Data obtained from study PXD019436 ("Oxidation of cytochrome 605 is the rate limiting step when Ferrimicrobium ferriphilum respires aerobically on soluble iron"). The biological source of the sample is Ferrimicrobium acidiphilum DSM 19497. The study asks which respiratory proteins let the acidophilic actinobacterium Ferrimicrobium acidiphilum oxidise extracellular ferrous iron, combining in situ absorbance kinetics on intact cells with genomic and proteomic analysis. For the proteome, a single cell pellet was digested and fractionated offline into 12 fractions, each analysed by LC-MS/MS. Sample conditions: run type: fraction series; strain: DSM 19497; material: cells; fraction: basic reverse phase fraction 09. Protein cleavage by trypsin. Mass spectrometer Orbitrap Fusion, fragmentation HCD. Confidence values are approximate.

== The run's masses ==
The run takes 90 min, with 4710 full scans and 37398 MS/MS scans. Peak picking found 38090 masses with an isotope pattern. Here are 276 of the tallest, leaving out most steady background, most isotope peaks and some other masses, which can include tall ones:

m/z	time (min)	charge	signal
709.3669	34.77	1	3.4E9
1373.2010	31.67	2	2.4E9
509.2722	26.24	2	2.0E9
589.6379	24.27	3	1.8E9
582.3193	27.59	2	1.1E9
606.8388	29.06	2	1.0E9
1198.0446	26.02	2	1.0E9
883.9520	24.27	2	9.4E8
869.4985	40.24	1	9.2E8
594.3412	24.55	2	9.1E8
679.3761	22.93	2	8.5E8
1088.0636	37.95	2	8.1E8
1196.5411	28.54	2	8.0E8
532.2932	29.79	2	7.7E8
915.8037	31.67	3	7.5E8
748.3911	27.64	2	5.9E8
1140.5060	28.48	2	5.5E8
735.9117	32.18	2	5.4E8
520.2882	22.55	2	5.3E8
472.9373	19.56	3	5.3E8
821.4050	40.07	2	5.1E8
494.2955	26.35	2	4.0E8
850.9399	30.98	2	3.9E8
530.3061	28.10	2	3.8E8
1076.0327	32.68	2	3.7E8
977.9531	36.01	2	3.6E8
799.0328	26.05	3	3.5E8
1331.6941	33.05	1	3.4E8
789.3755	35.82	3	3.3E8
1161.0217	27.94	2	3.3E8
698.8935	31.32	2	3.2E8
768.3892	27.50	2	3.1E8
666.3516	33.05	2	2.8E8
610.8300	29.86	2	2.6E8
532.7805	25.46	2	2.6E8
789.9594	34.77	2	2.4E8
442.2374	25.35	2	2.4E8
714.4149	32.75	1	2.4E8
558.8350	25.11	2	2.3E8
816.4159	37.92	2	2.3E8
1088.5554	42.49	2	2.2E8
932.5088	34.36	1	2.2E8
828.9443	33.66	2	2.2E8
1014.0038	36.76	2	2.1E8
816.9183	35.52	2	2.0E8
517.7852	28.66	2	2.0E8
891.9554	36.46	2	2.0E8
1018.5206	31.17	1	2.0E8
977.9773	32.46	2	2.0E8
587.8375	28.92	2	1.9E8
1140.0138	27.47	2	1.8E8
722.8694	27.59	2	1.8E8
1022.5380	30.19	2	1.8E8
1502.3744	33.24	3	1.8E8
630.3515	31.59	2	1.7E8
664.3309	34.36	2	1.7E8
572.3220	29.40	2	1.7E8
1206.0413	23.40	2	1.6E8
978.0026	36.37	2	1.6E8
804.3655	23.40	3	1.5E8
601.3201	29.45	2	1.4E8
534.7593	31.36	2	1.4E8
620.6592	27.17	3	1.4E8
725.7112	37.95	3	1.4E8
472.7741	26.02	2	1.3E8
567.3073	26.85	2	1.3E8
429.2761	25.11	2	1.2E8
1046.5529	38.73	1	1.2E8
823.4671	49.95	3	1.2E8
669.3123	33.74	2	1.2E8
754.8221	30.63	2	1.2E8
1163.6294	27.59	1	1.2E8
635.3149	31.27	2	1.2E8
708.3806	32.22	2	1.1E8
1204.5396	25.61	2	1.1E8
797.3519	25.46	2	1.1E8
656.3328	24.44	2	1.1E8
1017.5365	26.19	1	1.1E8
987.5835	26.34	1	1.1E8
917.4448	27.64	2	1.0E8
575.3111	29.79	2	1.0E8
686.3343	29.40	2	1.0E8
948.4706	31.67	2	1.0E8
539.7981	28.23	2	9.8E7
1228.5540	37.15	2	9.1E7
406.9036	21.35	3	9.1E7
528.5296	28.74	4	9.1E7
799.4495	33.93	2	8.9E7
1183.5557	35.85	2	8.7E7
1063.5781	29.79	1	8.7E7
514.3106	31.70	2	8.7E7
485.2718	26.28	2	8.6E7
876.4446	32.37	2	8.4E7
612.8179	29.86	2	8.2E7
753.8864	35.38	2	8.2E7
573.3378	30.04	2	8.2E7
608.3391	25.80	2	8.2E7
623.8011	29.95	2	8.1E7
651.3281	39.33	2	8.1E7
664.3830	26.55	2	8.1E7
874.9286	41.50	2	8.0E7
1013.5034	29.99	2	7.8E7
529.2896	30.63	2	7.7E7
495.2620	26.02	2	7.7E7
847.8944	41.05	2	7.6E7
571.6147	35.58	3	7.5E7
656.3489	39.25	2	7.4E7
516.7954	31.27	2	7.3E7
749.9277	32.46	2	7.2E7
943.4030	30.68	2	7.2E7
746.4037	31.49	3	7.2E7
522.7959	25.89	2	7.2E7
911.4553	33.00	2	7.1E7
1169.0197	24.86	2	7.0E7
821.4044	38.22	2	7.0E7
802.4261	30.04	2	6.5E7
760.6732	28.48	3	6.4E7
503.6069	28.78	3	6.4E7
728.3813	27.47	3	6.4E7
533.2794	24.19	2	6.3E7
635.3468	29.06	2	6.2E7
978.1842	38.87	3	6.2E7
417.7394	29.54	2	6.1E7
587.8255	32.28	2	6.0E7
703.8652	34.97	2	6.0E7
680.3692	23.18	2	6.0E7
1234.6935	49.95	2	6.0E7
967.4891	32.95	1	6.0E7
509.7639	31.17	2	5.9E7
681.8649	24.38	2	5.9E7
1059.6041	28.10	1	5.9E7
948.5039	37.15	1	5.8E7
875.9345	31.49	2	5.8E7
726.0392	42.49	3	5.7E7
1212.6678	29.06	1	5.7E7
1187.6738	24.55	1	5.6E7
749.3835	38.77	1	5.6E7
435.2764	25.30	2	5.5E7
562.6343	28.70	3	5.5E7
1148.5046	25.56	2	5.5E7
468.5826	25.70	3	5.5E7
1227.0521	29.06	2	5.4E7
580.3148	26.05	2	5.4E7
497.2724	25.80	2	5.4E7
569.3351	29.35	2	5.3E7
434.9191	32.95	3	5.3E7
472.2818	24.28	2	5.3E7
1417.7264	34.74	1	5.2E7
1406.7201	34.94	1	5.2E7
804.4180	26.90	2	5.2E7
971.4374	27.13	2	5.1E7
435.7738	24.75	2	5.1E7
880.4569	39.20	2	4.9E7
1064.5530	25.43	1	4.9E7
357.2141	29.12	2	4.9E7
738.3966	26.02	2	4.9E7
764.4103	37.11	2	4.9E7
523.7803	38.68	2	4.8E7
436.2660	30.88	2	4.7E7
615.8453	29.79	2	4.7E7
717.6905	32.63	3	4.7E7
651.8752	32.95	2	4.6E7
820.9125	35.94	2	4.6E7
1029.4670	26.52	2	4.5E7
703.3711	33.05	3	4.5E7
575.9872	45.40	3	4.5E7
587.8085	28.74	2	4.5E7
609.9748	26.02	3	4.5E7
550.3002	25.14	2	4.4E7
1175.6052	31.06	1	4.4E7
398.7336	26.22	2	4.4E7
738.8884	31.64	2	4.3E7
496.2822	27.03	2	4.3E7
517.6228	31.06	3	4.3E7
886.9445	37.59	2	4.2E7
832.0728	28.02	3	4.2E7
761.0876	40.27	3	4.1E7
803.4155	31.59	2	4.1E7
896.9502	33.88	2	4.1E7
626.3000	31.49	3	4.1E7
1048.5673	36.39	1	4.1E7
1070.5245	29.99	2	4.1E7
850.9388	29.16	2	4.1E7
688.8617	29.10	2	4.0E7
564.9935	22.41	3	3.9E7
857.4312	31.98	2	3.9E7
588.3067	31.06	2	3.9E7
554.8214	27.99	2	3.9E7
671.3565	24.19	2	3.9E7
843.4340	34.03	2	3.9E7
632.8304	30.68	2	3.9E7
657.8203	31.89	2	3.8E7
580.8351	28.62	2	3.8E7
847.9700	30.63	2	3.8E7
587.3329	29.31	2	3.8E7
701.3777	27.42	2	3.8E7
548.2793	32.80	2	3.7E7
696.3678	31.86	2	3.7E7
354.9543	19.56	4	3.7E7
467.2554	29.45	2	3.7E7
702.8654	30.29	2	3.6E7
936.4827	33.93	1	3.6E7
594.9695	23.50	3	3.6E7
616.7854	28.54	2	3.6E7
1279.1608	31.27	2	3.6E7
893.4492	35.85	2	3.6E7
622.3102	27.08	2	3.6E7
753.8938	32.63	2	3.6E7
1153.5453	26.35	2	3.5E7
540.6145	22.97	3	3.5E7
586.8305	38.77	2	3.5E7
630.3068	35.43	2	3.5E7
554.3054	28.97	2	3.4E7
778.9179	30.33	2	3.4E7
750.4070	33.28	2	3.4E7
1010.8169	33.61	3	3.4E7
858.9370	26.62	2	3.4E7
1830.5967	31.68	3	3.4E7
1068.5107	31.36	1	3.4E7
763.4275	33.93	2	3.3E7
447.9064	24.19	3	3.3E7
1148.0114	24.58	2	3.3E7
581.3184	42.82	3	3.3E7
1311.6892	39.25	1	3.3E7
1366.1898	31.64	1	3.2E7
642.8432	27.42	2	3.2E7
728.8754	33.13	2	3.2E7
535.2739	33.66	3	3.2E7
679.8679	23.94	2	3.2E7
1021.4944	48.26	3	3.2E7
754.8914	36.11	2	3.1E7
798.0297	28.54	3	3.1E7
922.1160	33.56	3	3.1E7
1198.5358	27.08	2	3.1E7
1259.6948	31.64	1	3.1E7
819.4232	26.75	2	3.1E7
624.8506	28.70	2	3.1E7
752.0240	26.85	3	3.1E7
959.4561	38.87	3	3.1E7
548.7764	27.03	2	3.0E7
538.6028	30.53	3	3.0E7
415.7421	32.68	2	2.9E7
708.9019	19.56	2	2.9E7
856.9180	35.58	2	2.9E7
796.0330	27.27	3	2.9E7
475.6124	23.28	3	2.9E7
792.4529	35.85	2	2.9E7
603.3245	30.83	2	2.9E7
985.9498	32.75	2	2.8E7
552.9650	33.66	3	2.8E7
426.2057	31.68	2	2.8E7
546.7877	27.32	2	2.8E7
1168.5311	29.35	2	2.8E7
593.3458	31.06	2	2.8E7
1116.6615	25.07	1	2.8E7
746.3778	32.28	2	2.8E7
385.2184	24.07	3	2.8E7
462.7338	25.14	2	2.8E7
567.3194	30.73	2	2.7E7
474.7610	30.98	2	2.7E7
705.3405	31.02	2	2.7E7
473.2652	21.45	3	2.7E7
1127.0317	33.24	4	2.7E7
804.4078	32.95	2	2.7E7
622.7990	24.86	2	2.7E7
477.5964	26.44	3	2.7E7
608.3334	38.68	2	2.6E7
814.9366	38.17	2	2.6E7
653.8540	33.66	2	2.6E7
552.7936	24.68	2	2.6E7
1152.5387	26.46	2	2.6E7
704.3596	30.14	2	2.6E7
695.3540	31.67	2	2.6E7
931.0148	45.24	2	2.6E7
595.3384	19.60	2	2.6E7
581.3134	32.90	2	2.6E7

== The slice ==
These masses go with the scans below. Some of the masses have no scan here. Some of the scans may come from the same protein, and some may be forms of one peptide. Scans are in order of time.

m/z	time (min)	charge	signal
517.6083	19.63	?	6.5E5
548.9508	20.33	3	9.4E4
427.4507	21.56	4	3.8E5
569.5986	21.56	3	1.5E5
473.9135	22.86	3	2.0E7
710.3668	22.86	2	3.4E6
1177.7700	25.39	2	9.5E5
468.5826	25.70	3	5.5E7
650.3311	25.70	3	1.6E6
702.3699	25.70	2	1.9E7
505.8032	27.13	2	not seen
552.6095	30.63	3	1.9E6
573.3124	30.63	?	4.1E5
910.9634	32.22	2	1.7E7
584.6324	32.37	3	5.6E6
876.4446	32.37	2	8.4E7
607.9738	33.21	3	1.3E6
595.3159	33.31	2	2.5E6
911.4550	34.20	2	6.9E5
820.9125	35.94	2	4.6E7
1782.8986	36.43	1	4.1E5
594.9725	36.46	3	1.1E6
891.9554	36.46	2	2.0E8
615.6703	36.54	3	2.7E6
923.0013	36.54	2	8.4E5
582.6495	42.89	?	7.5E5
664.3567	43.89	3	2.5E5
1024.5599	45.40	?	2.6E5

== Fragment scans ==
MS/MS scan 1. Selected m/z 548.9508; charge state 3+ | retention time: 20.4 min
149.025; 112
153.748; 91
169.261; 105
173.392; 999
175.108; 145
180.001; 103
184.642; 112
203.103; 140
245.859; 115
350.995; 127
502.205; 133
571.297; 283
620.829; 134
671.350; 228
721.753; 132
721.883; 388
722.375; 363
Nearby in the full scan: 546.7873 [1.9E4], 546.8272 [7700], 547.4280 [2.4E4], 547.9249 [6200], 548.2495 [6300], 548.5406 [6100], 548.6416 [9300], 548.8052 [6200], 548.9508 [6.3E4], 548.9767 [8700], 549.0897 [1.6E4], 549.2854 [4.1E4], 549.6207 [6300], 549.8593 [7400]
Suggested sequence: TTTTVGLGQAM[+15.9949]HQVGK
Reliability: 90%
Peaks accounted for:
  571.297 y11++
  620.829 y12++ +V
  671.350 y13++ +T
  721.883 y14++ +T
  203.103 b2+ +TT
  175.108 a2+

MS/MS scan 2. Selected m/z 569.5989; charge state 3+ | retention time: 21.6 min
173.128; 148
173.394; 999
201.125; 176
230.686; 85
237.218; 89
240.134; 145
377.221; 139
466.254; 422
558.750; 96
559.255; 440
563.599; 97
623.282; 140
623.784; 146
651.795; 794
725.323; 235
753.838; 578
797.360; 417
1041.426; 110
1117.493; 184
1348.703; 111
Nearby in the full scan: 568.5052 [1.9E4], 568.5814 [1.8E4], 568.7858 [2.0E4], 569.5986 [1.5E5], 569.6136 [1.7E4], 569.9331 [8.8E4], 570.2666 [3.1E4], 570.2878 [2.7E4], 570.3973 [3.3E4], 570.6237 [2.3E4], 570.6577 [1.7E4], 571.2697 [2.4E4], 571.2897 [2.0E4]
Suggested sequence: LSGFGGAPNMGHDPHGR
Reliability: 90%
Peaks accounted for:
  466.254 y4+
  1117.493 y10+
  559.255 y10++
  623.282 y12++ +GA
  651.795 y13++ +G
  725.323 y14++ +F
  753.838 y15++ +G
  797.360 y16++ +S
  201.125 b2+ +LS
  240.134 b3-H2O+
  173.128 a2+
  563.599 precursor-H2O+++
  623.784 y12++ M+1

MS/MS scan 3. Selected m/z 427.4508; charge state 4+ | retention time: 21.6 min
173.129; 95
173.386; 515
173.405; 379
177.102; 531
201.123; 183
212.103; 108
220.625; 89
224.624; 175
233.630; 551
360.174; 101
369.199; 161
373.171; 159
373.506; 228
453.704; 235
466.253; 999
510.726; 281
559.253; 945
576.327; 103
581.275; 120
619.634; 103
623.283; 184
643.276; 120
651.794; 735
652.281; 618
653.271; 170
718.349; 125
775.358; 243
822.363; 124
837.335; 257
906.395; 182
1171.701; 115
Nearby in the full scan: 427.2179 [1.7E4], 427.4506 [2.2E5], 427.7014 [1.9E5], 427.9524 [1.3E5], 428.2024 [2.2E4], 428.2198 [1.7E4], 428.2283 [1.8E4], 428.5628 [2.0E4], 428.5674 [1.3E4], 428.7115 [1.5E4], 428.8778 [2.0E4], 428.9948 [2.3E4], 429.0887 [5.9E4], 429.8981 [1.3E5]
Same neutral mass as scan 2, in a different charge state and at about the same time. Shared peaks include scan 2's b2+, y4+, y10++, y12++ and y13++.
Suggested sequence: LSGFGGAPNMGHDPHGR
Reliability: 99%
Peaks accounted for:
  369.199 y3+ +HGR
  466.253 y4+ +P
  233.630 y4++
  581.275 y5+ +D
  775.358 y7+ +GH
  906.395 y8+ +M
  453.704 y8++
  510.726 y9++ +N
  559.253 y10++ +P
  373.171 y10+++
  623.283 y12++ +GA
  651.794 y13++ +G
  201.123 b2+ +LS
  643.276 y13-NH3++
  173.129 a2+
  212.103 int. PN

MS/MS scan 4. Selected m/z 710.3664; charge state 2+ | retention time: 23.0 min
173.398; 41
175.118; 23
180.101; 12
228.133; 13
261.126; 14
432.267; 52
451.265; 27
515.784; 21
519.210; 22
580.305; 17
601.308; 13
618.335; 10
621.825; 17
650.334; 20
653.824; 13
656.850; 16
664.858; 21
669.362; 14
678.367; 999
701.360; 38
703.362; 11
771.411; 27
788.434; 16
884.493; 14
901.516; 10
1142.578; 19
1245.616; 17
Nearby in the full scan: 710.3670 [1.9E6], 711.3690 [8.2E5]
Suggested sequence: IM[+15.9949]EEIGIADTRR
Reliability: 99%
Peaks accounted for:
  175.118 y1+ +R
  432.267 y3+ +TR
  618.335 y5+ +AD
  788.434 y7+ +GI
  901.516 y8+ +I
  451.265 y8++
  515.784 y9++ +E
  580.305 y10++ +E
  653.824 y11++ +M[+15.9949]
  261.126 b2+ +IM[+15.9949]
  519.210 b4+ +EE
  1245.616 b11+
  601.308 y5-NH3+
  771.411 y7-NH3+
  884.493 y8-NH3+
  1142.578 y10-NH3+
  621.825 y11-CH4SO++
  678.367 precursor-CH4SO++
  701.360 precursor-H2O++

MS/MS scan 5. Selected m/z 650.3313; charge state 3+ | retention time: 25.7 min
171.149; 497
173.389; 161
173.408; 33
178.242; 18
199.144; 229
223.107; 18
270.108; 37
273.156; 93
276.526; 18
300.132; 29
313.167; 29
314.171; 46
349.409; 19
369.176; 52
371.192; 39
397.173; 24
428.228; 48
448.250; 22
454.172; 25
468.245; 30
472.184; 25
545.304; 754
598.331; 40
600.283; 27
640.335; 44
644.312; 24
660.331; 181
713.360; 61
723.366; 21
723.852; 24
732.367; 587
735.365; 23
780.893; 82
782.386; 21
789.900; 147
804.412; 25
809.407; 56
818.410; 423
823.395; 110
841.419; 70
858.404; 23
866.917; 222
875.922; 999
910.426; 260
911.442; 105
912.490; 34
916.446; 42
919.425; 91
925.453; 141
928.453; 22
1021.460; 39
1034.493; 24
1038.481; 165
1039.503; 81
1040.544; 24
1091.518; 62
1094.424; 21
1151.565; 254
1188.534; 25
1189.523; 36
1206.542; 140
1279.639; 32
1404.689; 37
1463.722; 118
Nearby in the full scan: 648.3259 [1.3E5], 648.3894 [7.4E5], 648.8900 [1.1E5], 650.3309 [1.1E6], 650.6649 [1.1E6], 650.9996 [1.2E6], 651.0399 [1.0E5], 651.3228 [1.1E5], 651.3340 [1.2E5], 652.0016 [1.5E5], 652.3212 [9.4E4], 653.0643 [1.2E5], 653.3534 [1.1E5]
Suggested sequence: VVDGPW[+15.9949]KLQSYDPTTAR
Reliability: 70%
Peaks accounted for:
  448.250 y4+
  545.304 y5+ +P
  273.156 y5++
  660.331 y6+ +D
  823.395 y7+ +Y
  910.426 y8+ +S
  1038.481 y9+ +Q
  1151.565 y10+ +L
  640.335 y11++ +K
  789.900 y13++ +PW[+15.9949]
  818.410 y14++ +G
  875.922 y15++ +D
  925.453 y16++ +V
  199.144 b2+ +VV
  314.171 b3+ +D
  371.192 b4+ +G
  468.245 b5+ +P
  1404.689 b12+
  1021.460 y9-NH3+
  1463.722 y12-H2O+
  732.367 y12-H2O++
  780.893 y13-H2O++
  809.407 y14-H2O++
  866.917 y15-H2O++
  916.446 y16-H2O++
  171.149 a2+
  270.108 int. DGP
  300.132 int. PW[+15.9949]
  369.176 int. VDGP
  428.228 int. PW[+15.9949]K
  472.184 int. DGPW[+15.9949]

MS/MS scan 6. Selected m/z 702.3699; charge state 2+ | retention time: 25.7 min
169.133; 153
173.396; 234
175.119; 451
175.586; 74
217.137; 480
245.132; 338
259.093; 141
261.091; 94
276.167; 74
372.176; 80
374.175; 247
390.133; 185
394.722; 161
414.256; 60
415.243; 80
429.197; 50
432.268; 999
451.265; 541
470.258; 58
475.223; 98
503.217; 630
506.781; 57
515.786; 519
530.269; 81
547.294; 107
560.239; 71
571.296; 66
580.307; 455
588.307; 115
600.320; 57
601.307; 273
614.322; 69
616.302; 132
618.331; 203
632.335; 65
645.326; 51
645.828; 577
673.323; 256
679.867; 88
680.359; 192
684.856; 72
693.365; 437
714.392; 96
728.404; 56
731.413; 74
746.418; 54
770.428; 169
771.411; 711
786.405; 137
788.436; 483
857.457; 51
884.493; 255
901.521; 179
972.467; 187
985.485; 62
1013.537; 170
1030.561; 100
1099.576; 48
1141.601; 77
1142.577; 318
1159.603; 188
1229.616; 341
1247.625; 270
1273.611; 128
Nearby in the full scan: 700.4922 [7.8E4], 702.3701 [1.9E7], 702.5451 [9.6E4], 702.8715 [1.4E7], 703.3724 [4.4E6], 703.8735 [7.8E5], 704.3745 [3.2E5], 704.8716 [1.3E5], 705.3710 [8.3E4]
Compared with scan 4, this peptide measures about 15.99 Da lighter. Recurring here: scan 4's y1+, y3+, y5+, y7+, y8+, y8++, y9++ and y10++. Shifted by that mass, divided by the ion's charge: that scan's b2+ to 245.132, b4+ to 503.217, b11+ to 1229.616, y11++ to 645.828.
Suggested sequence: IMEEIGIADTRR
Reliability: 99%
Peaks accounted for:
  175.119 y1+ +R
  432.268 y3+ +TR
  547.294 y4+ +D
  618.331 y5+ +A
  731.413 y6+ +I
  788.436 y7+ +G
  394.722 y7++
  901.521 y8+ +I
  451.265 y8++
  1030.561 y9+ +E
  515.786 y9++
  1159.603 y10+ +E
  580.307 y10++
  645.828 y11++ +M
  245.132 b2+ +IM
  374.175 b3+ +E
  503.217 b4+ +E
  616.302 b5+ +I
  673.323 b6+ +G
  786.405 b7+ +I
  972.467 b9+ +AD
  1229.616 b11+ +TR
  414.256 y3-H2O+
  415.243 y3-NH3+
  530.269 y4-NH3+
  600.320 y5-H2O+
  601.307 y5-NH3+
  714.392 y6-NH3+
  770.428 y7-H2O+
  771.411 y7-NH3+
  884.493 y8-NH3+
  1013.537 y9-NH3+
  506.781 y9-H2O++
  1141.601 y10-H2O+
  1142.577 y10-NH3+
  571.296 y10-H2O++
  1273.611 y11-NH3+
  217.137 a2+
  475.223 a4+
  588.307 a5+
  645.326 a6+
  693.365 precursor-H2O++
  259.093 int. EE
  261.091 int. ME
  372.176 int. EEI
  390.133 int. MEE
  429.197 int. EEIG

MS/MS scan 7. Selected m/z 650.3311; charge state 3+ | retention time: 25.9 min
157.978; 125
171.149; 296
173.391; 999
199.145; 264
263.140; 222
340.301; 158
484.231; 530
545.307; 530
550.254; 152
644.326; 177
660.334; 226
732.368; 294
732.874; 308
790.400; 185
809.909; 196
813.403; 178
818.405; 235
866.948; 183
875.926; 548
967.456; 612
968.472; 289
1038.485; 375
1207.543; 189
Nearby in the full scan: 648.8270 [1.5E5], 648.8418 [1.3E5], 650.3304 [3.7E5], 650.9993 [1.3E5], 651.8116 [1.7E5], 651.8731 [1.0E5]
Suggested sequence: VVDGPW[+15.9949]KLQSYDPTTAR
Reliability: 35%
Alternatives: VVDGP[+15.9949]WKLQSYDPTTAR - 5%
Same sequence; the site is what is uncertain.
Peaks accounted for, assuming the first:
  545.307 y5+
  660.334 y6+ +D
  1038.485 y9+ +QSY
  818.405 y14++
  875.926 y15++ +D
  199.145 b2+ +VV
  732.368 y12-H2O++
  171.149 a2+
  644.326 precursor-H2O+++
  732.874 y12-H2O++ M+1

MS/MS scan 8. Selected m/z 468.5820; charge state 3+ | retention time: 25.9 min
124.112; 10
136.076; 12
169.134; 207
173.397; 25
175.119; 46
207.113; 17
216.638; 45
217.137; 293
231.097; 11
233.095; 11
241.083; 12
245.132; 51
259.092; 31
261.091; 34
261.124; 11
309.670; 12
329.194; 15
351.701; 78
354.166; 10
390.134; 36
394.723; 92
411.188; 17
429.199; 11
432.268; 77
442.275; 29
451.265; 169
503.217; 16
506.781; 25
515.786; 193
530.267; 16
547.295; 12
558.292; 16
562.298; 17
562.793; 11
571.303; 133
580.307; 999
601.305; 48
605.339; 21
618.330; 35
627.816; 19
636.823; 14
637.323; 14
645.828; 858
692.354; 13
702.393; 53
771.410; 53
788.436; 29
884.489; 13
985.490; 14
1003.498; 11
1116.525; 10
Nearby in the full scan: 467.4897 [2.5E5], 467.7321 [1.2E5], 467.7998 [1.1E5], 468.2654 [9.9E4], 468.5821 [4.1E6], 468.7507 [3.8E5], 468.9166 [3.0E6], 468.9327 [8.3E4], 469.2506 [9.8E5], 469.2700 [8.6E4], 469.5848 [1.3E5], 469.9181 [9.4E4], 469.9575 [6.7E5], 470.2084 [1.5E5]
The same neutral mass as scan 6, in a different charge state and at about the same time. The peaks in common include scan 6's y4+, y5+, y7+, y7++, y8++, y9++, y10++ and y11++.
Suggested sequence: IMEEIGIADTRR
Reliability: 99%
Peaks accounted for:
  175.119 y1+ +R
  432.268 y3+ +TR
  216.638 y3++
  547.295 y4+ +D
  618.330 y5+ +A
  309.670 y5++
  788.436 y7+ +GI
  394.723 y7++
  451.265 y8++ +I
  515.786 y9++ +E
  580.307 y10++ +E
  645.828 y11++ +M
  245.132 b2+ +IM
  503.217 b4+ +EE
  530.267 y4-NH3+
  601.305 y5-NH3+
  771.410 y7-NH3+
  884.489 y8-NH3+
  506.781 y9-H2O++
  571.303 y10-H2O++
  636.823 y11-H2O++
  217.137 a2+
  231.097 int. EE-CO
  233.095 int. ME-CO
  241.083 int. EE-H2O
  259.092 int. EE
  261.091 int. ME
  390.134 int. MEE
  429.199 int. EEIG
  637.323 y11-H2O++ M+1

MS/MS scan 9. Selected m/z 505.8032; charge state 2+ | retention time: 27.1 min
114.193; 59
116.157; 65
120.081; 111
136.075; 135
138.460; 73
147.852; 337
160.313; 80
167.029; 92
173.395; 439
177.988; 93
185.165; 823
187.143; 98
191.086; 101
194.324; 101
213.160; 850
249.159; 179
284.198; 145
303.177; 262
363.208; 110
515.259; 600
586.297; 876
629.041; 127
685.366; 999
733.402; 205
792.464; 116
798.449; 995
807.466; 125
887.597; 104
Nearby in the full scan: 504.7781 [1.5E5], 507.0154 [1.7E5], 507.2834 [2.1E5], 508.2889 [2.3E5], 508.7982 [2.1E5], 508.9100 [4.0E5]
Suggested sequence: LVIVAPDAGR
Reliability: 99%
Peaks accounted for:
  303.177 y3+ +AGR
  515.259 y5+ +PD
  586.297 y6+ +A
  685.366 y7+ +V
  798.449 y8+ +I
  213.160 b2+ +LV
  185.165 a2+
  284.198 int. IVA

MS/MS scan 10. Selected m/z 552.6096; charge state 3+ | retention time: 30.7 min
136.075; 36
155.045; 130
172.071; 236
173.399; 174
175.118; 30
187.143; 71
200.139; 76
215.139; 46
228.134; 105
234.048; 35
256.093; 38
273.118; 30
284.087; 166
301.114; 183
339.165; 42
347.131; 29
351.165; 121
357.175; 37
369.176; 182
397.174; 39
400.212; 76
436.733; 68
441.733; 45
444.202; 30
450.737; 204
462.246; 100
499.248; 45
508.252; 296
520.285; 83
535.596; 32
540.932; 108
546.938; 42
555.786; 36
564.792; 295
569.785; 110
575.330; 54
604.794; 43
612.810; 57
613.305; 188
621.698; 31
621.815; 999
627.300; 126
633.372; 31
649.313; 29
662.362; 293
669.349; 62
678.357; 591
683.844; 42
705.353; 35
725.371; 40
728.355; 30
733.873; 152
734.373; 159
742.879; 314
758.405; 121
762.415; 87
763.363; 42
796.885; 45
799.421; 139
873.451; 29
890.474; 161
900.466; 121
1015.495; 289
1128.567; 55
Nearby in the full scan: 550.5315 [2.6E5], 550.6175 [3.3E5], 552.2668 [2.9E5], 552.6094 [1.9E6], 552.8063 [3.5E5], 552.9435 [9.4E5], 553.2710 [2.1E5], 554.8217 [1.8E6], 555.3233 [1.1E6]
Suggested sequence: GNELNIDTHSITWR
Reliability: 99%
Peaks accounted for:
  175.118 y1+ +R
  462.246 y3+ +TW
  575.330 y4+ +I
  662.362 y5+ +S
  799.421 y6+ +H
  400.212 y6++
  900.466 y7+ +T
  450.737 y7++
  1015.495 y8+ +D
  508.252 y8++
  564.792 y9++ +I
  621.815 y10++ +N
  678.357 y11++ +L
  742.879 y12++ +E
  172.071 b2+ +GN
  301.114 b3+ +E
  441.733 y7-H2O++
  499.248 y8-H2O++
  555.786 y9-H2O++
  612.810 y10-H2O++
  613.305 y10-NH3++
  669.349 y11-H2O++
  733.873 y12-H2O++
  155.045 b2-NH3+
  284.087 b3-NH3+
  397.174 b4-NH3+
  273.118 a3+
  546.938 precursor-NH3+++
  187.143 int. IT-CO
  200.139 int. LN-CO
  215.139 int. IT
  228.134 int. LN
  339.165 int. NEL-H2O
  357.175 int. NEL
  734.373 y12-H2O++ M+1

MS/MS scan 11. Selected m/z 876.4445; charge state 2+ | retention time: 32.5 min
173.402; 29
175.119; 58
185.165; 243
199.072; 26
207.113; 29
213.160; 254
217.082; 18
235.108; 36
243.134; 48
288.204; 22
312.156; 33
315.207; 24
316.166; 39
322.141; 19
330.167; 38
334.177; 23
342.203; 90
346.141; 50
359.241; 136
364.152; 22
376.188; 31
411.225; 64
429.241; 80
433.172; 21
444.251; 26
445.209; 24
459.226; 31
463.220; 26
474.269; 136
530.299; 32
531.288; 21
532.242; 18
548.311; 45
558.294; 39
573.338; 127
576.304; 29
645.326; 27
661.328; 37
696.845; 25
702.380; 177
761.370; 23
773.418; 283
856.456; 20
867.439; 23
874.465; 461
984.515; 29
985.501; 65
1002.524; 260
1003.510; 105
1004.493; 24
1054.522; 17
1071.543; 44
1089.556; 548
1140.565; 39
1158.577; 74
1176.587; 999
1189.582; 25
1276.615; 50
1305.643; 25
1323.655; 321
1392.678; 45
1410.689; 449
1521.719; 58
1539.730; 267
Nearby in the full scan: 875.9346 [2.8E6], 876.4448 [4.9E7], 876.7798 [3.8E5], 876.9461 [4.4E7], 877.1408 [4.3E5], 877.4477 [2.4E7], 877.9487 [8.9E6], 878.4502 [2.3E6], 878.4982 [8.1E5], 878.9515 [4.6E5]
Suggested sequence: VLESFSSQTAEVDALR
Reliability: 99%
Peaks accounted for:
  175.119 y1+ +R
  288.204 y2+ +L
  359.241 y3+ +A
  474.269 y4+ +D
  573.338 y5+ +V
  702.380 y6+ +E
  773.418 y7+ +A
  874.465 y8+ +T
  1002.524 y9+ +Q
  1089.556 y10+ +S
  1176.587 y11+ +S
  1323.655 y12+ +F
  1410.689 y13+ +S
  1539.730 y14+ +E
  213.160 b2+ +VL
  342.203 b3+ +E
  576.304 b5+ +SF
  856.456 y8-H2O+
  984.515 y9-H2O+
  985.501 y9-NH3+
  1071.543 y10-H2O+
  1158.577 y11-H2O+
  1305.643 y12-H2O+
  1392.678 y13-H2O+
  696.845 y13-H2O++
  1521.719 y14-H2O+
  761.370 y14-H2O++
  411.225 b4-H2O+
  558.294 b5-H2O+
  645.326 b6-H2O+
  185.165 a2+
  548.311 a5+
  867.439 precursor-H2O++
  199.072 int. ES-H2O
  207.113 int. SF-CO
  217.082 int. ES
  235.108 int. SF
  243.134 int. LE
  312.156 int. LES-H2O
  322.141 int. SFS
  330.167 int. LES
  346.141 int. ESF-H2O
  364.152 int. ESF

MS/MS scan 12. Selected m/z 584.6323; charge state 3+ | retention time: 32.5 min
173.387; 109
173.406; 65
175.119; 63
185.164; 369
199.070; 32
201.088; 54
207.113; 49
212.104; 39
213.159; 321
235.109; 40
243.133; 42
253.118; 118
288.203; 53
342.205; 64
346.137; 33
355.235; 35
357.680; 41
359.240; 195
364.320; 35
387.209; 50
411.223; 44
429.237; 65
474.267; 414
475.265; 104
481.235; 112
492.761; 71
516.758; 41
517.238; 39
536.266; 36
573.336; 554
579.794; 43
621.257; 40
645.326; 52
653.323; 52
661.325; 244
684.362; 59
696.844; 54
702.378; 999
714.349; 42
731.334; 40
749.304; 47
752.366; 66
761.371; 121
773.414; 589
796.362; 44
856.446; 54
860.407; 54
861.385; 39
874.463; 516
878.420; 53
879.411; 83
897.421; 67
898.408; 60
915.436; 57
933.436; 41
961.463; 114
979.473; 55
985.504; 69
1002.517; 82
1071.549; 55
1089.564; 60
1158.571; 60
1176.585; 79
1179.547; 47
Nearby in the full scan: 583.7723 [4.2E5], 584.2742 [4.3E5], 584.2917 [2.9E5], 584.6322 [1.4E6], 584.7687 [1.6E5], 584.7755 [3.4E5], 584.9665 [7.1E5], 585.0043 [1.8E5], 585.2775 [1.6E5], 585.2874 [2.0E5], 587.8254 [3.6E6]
Same neutral mass as scan 11, in a different charge state and at about the same time. Recurring here: that scan's y4+, y5+, y6+, y7+, y8+, y9+, y10+ and y11+.
Suggested sequence: VLESFSSQTAEVDALR
Reliability: 99%
Peaks accounted for:
  175.119 y1+ +R
  288.203 y2+ +L
  359.240 y3+ +A
  474.267 y4+ +D
  573.336 y5+ +V
  702.378 y6+ +E
  773.414 y7+ +A
  387.209 y7++
  874.463 y8+ +T
  1002.517 y9+ +Q
  1089.564 y10+ +S
  1176.585 y11+ +S
  213.159 b2+ +VL
  342.205 b3+ +E
  429.237 b4+ +S
  878.420 b8+
  979.473 b9+ +T
  1179.547 b11+ +AE
  684.362 y6-H2O+
  856.446 y8-H2O+
  985.504 y9-NH3+
  492.761 y9-H2O++
  1071.549 y10-H2O+
  1158.571 y11-H2O+
  579.794 y11-H2O++
  653.323 y12-H2O++
  696.844 y13-H2O++
  411.223 b4-H2O+
  645.326 b6-H2O+
  860.407 b8-H2O+
  961.463 b9-H2O+
  185.164 a2+
  201.088 int. AE
  207.113 int. SF-CO
  235.109 int. SF
  243.133 int. LE

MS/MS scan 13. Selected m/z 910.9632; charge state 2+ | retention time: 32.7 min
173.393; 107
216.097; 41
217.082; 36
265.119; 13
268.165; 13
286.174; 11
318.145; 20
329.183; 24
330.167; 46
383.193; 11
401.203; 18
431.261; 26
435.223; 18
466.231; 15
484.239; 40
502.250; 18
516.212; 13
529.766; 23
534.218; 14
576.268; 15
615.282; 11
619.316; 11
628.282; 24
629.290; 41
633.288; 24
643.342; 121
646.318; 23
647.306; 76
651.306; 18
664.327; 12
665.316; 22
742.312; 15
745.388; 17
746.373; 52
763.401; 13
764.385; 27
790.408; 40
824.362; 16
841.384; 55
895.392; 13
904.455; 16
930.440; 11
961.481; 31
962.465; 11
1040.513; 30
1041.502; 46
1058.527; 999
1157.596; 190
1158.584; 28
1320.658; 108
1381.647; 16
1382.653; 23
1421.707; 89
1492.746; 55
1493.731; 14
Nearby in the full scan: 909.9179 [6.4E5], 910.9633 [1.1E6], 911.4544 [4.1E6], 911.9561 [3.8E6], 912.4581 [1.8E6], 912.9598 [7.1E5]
Suggested sequence: SQIATYVPGNFPDNVAK
Reliability: 98%
Peaks accounted for:
  431.261 y4+
  643.342 y6+ +PD
  790.408 y7+ +F
  904.455 y8+ +N
  961.481 y9+ +G
  1058.527 y10+ +P
  529.766 y10++
  1157.596 y11+ +V
  1320.658 y12+ +Y
  1421.707 y13+ +T
  1492.746 y14+ +A
  216.097 b2+ +SQ
  329.183 b3+ +I
  664.327 b6+ +ATY
  763.401 b7+ +V
  1040.513 y10-H2O+
  1041.502 y10-NH3+
  383.193 b4-NH3+
  484.239 b5-NH3+
  646.318 b6-H2O+
  647.306 b6-NH3+
  745.388 b7-H2O+
  746.373 b7-NH3+
  265.119 int. TY
  268.165 int. IAT-H2O
  286.174 int. IAT
  435.223 int. ATYV

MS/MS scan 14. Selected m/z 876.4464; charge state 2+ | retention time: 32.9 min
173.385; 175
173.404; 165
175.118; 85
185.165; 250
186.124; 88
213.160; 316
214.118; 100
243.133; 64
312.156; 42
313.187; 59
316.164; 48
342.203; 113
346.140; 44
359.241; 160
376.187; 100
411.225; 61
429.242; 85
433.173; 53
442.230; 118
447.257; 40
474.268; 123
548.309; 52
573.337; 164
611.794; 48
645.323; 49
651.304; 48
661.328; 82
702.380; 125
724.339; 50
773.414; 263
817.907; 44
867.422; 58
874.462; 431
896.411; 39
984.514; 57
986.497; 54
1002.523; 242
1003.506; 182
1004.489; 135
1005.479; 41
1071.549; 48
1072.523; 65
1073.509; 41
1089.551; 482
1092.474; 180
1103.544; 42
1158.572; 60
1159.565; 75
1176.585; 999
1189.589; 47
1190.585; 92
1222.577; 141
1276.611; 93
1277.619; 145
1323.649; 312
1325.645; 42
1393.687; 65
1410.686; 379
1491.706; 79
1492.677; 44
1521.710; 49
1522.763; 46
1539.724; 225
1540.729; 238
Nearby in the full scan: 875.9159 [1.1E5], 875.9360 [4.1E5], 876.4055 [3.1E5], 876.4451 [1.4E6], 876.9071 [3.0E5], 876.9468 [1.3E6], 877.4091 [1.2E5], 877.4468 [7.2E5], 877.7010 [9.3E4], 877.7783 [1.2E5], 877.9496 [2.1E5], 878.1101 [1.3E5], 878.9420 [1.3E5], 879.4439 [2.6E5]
Same neutral mass as scan 12, at another charge and at about the same time. Recurring here: scan 12's y4+, y5+, y6+, y7+, y8+, y9+, y10+ and y11+.
Suggested sequence: VLESFSSQTAEVDALR
Reliability: 99%
Peaks accounted for:
  175.118 y1+ +R
  359.241 y3+ +AL
  474.268 y4+ +D
  573.337 y5+ +V
  702.380 y6+ +E
  773.414 y7+ +A
  874.462 y8+ +T
  1002.523 y9+ +Q
  1089.551 y10+ +S
  1176.585 y11+ +S
  1323.649 y12+ +F
  1410.686 y13+ +S
  1539.724 y14+ +E
  213.160 b2+ +VL
  342.203 b3+ +E
  984.514 y9-H2O+
  1071.549 y10-H2O+
  1072.523 y10-NH3+
  1158.572 y11-H2O+
  1159.565 y11-NH3+
  1521.710 y14-H2O+
  817.907 y15-H2O++
  411.225 b4-H2O+
  645.323 b6-H2O+
  185.165 a2+
  243.133 int. LE
  1540.729 y14+ M+1

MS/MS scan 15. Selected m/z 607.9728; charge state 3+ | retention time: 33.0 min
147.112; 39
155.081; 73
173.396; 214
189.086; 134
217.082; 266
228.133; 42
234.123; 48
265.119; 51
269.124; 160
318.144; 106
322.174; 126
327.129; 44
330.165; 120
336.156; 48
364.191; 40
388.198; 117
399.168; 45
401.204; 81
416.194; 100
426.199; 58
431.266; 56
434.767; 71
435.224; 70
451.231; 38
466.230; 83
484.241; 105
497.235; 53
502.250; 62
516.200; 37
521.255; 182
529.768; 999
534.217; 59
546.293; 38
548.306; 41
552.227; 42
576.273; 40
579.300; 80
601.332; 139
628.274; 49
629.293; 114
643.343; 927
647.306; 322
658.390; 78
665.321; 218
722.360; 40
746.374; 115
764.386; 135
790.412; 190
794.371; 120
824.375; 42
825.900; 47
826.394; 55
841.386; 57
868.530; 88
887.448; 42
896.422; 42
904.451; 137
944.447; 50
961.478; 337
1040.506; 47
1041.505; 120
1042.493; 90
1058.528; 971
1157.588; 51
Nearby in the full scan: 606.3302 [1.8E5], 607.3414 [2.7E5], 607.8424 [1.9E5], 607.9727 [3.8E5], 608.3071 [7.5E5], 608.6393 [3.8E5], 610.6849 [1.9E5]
Relative to scan 13, this peptide measures about 0.98 Da heavier. The peaks in common include scan 13's y4+, y6+, y7+, y8+, y9+, y10+, y10++ and y11+. Moved by the same mass: that scan's b2+ to 217.082, b3+ to 330.165, b6+ to 665.321, b7+ to 764.386.
Suggested sequence: SQ[+0.9840]IATYVPGNFPDNVAK
Reliability: 98%
Peaks accounted for:
  147.112 y1+ +K
  431.266 y4+ +NVA
  546.293 y5+ +D
  643.343 y6+ +P
  322.174 y6++
  790.412 y7+ +F
  904.451 y8+ +N
  961.478 y9+ +G
  1058.528 y10+ +P
  529.768 y10++
  1157.588 y11+ +V
  579.300 y11++
  217.082 b2+ +SQ[+0.9840]
  330.165 b3+ +I
  401.204 b4+ +A
  502.250 b5+ +T
  665.321 b6+ +Y
  764.386 b7+ +V
  944.447 y9-NH3+
  1040.506 y10-H2O+
  1041.505 y10-NH3+
  521.255 y10-NH3++
  484.241 b5-H2O+
  647.306 b6-H2O+
  746.374 b7-H2O+
  189.086 a2+
  155.081 int. PG
  265.119 int. TY
  269.124 int. PGN
  318.144 int. ATY-H2O
  327.129 int. PDN
  336.156 int. ATY
  416.194 int. PGNF
  426.199 int. PDNV
  435.224 int. ATYV
  497.235 int. PDNVA
  628.274 int. PGNFPD

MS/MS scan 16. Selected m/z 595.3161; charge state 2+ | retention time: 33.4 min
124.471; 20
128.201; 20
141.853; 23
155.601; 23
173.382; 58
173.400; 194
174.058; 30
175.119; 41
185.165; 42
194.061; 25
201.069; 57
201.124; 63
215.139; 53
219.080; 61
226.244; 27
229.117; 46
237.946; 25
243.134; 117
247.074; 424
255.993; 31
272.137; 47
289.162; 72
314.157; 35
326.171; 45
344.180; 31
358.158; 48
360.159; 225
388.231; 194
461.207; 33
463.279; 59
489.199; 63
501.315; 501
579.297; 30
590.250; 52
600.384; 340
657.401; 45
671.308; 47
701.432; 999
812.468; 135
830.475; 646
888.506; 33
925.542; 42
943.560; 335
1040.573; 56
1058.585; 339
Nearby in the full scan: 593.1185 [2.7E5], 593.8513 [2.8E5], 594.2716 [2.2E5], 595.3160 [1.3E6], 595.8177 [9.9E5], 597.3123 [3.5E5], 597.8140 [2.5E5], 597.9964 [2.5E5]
Suggested sequence: MDLETVIVNR
Reliability: 99%
Peaks accounted for:
  175.119 y1+ +R
  289.162 y2+ +N
  388.231 y3+ +V
  501.315 y4+ +I
  600.384 y5+ +V
  701.432 y6+ +T
  830.475 y7+ +E
  943.560 y8+ +L
  1058.585 y9+ +D
  247.074 b2+ +MD
  360.159 b3+ +L
  489.199 b4+ +E
  590.250 b5+ +T
  272.137 y2-NH3+
  812.468 y7-H2O+
  925.542 y8-H2O+
  463.279 y8-H2O++
  1040.573 y9-H2O+
  671.308 b6-H2O+
  219.080 a2+
  461.207 a4+
  201.124 int. TV
  215.139 int. LE-CO
  229.117 int. DL
  243.134 int. LE
  326.171 int. LET-H2O
  344.180 int. LET
  358.158 int. DLE

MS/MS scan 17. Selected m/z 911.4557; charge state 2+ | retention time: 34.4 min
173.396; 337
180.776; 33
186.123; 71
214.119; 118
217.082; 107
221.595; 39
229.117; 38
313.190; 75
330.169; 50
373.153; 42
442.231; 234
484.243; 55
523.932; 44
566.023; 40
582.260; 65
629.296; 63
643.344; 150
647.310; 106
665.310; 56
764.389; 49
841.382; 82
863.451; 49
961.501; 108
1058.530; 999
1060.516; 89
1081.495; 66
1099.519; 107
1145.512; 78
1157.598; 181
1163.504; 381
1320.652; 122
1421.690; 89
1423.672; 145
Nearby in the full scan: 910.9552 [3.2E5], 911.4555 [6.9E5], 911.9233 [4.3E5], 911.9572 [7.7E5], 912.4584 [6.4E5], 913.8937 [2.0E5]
Same neutral mass as scan 15, in a different charge state. The peaks in common include scan 15's b2+, b3+, b6+, b7+, y6+, y10+ and y11+.
Suggested sequence: SQ[+0.9840]IATYVPGNFPDNVAK
Reliability: 90%
Peaks accounted for:
  643.344 y6+
  1058.530 y10+
  1157.598 y11+ +V
  1320.652 y12+ +Y
  1421.690 y13+ +T
  217.082 b2+ +SQ[+0.9840]
  330.169 b3+ +I
  665.310 b6+ +ATY
  764.389 b7+ +V
  484.243 b5-H2O+
  647.310 b6-H2O+
  186.123 int. NV-CO
  214.119 int. NV

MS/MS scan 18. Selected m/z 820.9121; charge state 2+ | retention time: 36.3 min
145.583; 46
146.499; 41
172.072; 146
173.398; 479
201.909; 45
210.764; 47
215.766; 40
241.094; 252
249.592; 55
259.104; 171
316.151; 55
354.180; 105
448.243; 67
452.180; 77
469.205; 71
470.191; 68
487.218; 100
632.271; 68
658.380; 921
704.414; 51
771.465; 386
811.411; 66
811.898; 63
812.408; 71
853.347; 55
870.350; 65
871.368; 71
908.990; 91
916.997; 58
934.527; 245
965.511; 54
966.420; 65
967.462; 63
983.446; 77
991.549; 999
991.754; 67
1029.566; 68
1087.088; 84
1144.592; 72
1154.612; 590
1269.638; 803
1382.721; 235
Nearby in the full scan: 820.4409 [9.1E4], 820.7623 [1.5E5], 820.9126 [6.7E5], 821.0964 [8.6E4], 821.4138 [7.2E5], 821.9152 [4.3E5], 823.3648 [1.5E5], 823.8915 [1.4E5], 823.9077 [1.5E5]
Suggested sequence: NGSLDYGYLPLSDVK
Reliability: 99%
Peaks accounted for:
  448.243 y4+
  658.380 y6+ +PL
  771.465 y7+ +L
  934.527 y8+ +Y
  991.549 y9+ +G
  1154.612 y10+ +Y
  1269.638 y11+ +D
  1382.721 y12+ +L
  172.072 b2+ +NG
  259.104 b3+ +S
  487.218 b5+ +LD
  983.446 b9+
  241.094 b3-H2O+
  354.180 b4-H2O+
  469.205 b5-H2O+
  470.191 b5-NH3+
  632.271 b6-H2O+
  853.347 b8-NH3+
  966.420 b9-NH3+
  812.408 precursor-NH3++
  316.151 int. SLD

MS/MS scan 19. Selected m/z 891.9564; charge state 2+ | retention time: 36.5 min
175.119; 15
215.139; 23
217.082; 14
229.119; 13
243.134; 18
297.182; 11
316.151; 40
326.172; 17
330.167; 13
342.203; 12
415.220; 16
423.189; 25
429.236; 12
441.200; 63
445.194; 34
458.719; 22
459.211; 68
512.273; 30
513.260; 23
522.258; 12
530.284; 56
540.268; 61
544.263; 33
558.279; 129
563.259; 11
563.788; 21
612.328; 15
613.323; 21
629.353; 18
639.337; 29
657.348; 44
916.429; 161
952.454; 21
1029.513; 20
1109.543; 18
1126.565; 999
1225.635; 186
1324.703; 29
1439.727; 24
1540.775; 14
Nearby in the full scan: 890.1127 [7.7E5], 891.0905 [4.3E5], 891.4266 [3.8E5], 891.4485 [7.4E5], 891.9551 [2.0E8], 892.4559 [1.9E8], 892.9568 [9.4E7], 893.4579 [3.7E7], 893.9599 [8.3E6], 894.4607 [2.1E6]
Suggested sequence: ELTDVVPLPQQSWDR
Reliability: 99%
Peaks accounted for:
  175.119 y1+ +R
  563.259 y4+ +SWD
  916.429 y7+ +PQQ
  458.719 y7++
  1029.513 y8+ +L
  1126.565 y9+ +P
  563.788 y9++
  1225.635 y10+ +V
  613.323 y10++
  1324.703 y11+ +V
  1439.727 y12+ +D
  1540.775 y13+ +T
  243.134 b2+ +EL
  459.211 b4+ +TD
  558.279 b5+ +V
  657.348 b6+ +V
  1109.543 y9-NH3+
  326.172 b3-H2O+
  441.200 b4-H2O+
  540.268 b5-H2O+
  639.337 b6-H2O+
  215.139 a2+
  530.284 a5+
  629.353 a6+
  217.082 int. TD
  316.151 int. TDV
  330.167 int. LTD
  415.220 int. TDVV
  429.236 int. LTDV

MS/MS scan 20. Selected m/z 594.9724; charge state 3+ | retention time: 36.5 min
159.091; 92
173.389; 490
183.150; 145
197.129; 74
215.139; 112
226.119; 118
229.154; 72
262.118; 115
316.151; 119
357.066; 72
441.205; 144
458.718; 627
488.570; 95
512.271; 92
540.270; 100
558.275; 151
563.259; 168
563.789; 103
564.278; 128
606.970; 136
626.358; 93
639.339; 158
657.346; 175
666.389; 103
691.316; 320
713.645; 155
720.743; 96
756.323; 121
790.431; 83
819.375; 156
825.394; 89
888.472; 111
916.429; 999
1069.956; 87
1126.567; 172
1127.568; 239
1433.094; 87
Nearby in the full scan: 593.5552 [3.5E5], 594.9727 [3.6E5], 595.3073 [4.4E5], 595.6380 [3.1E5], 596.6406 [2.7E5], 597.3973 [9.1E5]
The same neutral mass as scan 19, in a different charge state and at about the same time. The peaks in common include that scan's b5+, b6+, y4+, y7+, y7++, y9+ and y9++.
Suggested sequence: ELTDVVPLPQQSWDR
Reliability: 90%
Peaks accounted for:
  563.259 y4+
  691.316 y5+ +Q
  819.375 y6+ +Q
  916.429 y7+ +P
  458.718 y7++
  1126.567 y9+ +PL
  563.789 y9++
  558.275 b5+
  657.346 b6+ +V
  540.270 b5-H2O+
  639.339 b6-H2O+
  215.139 a2+
  197.129 int. VP
  226.119 int. PQ
  316.151 int. TDV
  159.091 imm. W
  1127.568 y9+ M+1

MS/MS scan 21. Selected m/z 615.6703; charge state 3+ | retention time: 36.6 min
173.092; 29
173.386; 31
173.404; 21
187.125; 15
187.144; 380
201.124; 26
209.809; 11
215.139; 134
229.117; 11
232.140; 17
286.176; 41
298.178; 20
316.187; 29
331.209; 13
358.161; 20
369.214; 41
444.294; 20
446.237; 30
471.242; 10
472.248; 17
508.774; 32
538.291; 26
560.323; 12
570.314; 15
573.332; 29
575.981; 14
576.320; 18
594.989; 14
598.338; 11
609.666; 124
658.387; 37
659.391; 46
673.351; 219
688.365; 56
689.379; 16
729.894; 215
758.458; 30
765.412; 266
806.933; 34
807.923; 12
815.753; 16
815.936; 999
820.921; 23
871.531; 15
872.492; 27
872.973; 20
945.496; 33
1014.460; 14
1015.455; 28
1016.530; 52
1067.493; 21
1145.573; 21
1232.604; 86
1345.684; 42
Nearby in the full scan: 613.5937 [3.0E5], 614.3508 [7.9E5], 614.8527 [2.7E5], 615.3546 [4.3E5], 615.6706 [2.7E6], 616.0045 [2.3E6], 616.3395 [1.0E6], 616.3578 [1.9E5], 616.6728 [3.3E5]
Suggested sequence: TLTALLSEAEKDEIVGR
Reliability: 99%
Peaks accounted for:
  232.140 y2+ +GR
  331.209 y3+ +V
  444.294 y4+ +I
  573.332 y5+ +E
  688.365 y6+ +D
  945.496 y8+ +EK
  1016.530 y9+ +A
  508.774 y9++
  1145.573 y10+ +E
  1232.604 y11+ +S
  1345.684 y12+ +L
  673.351 y12++
  729.894 y13++ +L
  765.412 y14++ +A
  815.936 y15++ +T
  872.492 y16++ +L
  215.139 b2+ +TL
  316.187 b3+ +T
  806.933 y15-H2O++
  298.178 b3-H2O+
  369.214 b4-H2O+
  570.314 b11-H2O++
  187.144 a2+
  609.666 precursor-H2O+++
  173.092 int. TA
  201.124 int. LS
  286.176 int. LTA
  358.161 int. DEI

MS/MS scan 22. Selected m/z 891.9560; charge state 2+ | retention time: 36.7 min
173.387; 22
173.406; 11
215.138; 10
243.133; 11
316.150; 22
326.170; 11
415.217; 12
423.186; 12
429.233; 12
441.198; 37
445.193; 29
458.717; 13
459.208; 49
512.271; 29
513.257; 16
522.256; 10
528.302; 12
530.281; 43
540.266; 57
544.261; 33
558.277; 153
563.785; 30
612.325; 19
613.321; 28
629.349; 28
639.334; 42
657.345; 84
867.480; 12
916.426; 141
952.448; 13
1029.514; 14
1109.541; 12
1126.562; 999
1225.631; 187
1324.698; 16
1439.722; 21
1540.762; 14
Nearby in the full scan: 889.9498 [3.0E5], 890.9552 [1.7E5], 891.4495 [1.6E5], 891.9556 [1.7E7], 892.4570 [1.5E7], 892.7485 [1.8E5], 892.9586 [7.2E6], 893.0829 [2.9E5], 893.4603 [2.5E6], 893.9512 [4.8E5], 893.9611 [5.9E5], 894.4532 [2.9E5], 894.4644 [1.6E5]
Same precursor as scan 19 and at about the same time. The peaks in common include that scan's y8+, y9+, y9++, y10+, y10++, y11+, y12+ and y13+.
Suggested sequence: ELTDVVPLPQQSWDR
Reliability: 99%
Peaks accounted for:
  916.426 y7+
  458.717 y7++
  1029.514 y8+ +L
  1126.562 y9+ +P
  563.785 y9++
  1225.631 y10+ +V
  613.321 y10++
  1324.698 y11+ +V
  1439.722 y12+ +D
  1540.762 y13+ +T
  243.133 b2+ +EL
  459.208 b4+ +TD
  558.277 b5+ +V
  657.345 b6+ +V
  867.480 b8+ +PL
  1109.541 y9-NH3+
  326.170 b3-H2O+
  441.198 b4-H2O+
  540.266 b5-H2O+
  639.334 b6-H2O+
  215.138 a2+
  530.281 a5+
  629.349 a6+
  316.150 int. TDV
  415.217 int. TDVV
  429.233 int. LTDV

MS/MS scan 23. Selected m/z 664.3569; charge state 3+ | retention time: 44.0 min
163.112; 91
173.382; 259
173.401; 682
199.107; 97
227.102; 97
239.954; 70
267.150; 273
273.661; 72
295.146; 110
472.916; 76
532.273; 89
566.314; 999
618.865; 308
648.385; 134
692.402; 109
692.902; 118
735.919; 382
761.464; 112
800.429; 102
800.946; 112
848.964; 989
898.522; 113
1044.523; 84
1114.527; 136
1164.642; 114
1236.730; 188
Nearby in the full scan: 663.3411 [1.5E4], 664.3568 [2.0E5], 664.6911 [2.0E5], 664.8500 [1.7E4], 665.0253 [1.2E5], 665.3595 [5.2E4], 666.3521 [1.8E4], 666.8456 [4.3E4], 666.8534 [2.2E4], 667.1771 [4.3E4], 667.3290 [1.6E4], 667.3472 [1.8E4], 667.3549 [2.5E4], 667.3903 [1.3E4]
Suggested sequence: FFPESFPQLHLALFAAR
Reliability: 99%
Peaks accounted for:
  648.385 y6+
  761.464 y7+ +L
  898.522 y8+ +H
  1236.730 y11+ +PQL
  618.865 y11++
  692.402 y12++ +F
  735.919 y13++ +S
  800.429 y14++ +E
  848.964 y15++ +P
  566.314 y15+++
  295.146 b2+ +FF
  267.150 a2+
  199.107 int. PE-CO
  227.102 int. PE
  692.902 y12++ M+1

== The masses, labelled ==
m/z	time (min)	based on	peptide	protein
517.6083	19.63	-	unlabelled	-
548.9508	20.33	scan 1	TTTTVGLGQAM[+15.9949]HQVGK	fhs
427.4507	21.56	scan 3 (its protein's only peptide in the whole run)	LSGFGGAPNMGHDPHGR	madA (rests on one peptide)
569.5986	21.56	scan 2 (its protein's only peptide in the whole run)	LSGFGGAPNMGHDPHGR	madA (rests on one peptide)
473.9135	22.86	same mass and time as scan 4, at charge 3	IM[+15.9949]EEIGIADTRR	Integration host factor-like helix-two turn-helix domain-containing protein (A0A0D8FVS0)
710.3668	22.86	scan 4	IM[+15.9949]EEIGIADTRR	Integration host factor-like helix-two turn-helix domain-containing protein (A0A0D8FVS0)
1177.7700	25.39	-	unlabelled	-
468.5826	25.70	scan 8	IMEEIGIADTRR	Integration host factor-like helix-two turn-helix domain-containing protein (A0A0D8FVS0)
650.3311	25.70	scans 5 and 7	VVDGPW[+15.9949]KLQSYDPTTAR (uncertain)	Bacterial extracellular solute-binding protein (A0A0D8FX36), if the peptide is right
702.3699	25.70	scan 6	IMEEIGIADTRR	Integration host factor-like helix-two turn-helix domain-containing protein (A0A0D8FVS0)
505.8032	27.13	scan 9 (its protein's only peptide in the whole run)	LVIVAPDAGR	prs (rests on one peptide)
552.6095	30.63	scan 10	GNELNIDTHSITWR	fhs
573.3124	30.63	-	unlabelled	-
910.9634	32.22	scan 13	SQIATYVPGNFPDNVAK	Bacterial extracellular solute-binding protein (A0A0D8FX36)
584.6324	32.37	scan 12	VLESFSSQTAEVDALR	Bacterial extracellular solute-binding protein (A0A0D8FX36)
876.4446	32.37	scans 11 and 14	VLESFSSQTAEVDALR	Bacterial extracellular solute-binding protein (A0A0D8FX36)
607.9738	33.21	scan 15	SQ[+0.9840]IATYVPGNFPDNVAK	Bacterial extracellular solute-binding protein (A0A0D8FX36)
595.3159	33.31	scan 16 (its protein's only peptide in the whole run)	MDLETVIVNR	echA83 (rests on one peptide)
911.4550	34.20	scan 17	SQ[+0.9840]IATYVPGNFPDNVAK	Bacterial extracellular solute-binding protein (A0A0D8FX36)
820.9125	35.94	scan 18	NGSLDYGYLPLSDVK	Bacterial extracellular solute-binding protein (A0A0D8FX36)
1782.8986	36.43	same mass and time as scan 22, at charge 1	ELTDVVPLPQQSWDR	Bacterial extracellular solute-binding protein (A0A0D8FX36)
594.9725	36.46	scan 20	ELTDVVPLPQQSWDR	Bacterial extracellular solute-binding protein (A0A0D8FX36)
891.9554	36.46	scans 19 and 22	ELTDVVPLPQQSWDR	Bacterial extracellular solute-binding protein (A0A0D8FX36)
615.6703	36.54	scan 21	TLTALLSEAEKDEIVGR	Integration host factor-like helix-two turn-helix domain-containing protein (A0A0D8FVS0)
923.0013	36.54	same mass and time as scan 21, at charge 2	TLTALLSEAEKDEIVGR	Integration host factor-like helix-two turn-helix domain-containing protein (A0A0D8FVS0)
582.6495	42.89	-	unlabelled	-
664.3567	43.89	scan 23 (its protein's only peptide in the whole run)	FFPESFPQLHLALFAAR	DSBA-like thioredoxin domain protein (A0A0D8FY52) (rests on one peptide)
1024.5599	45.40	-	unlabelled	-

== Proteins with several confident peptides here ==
- Scans 1 and 10: 2 peptides of Formate--tetrahydrofolate ligase (fhs, A0A0D8FUQ0). These scans cover residues 72-87 and 151-164 of its 563 residues.
- Scans 4, 6, 8 and 21: 2 peptides of Integration host factor-like helix-two turn-helix domain-containing protein (FEAC_19520, A0A0D8FVS0). These scans cover residues 39-55 and 76-87 of its 106 residues.
- Scans 11, 12, 13, 14, 15, 17, 18, 19, 20 and 22: 4 peptides of Bacterial extracellular solute-binding protein (FEAC_02050, A0A0D8FX36). These scans cover residues 145-161, 187-201 and 280-310 of its 605 residues. Scans 5 and 7 may belong here too.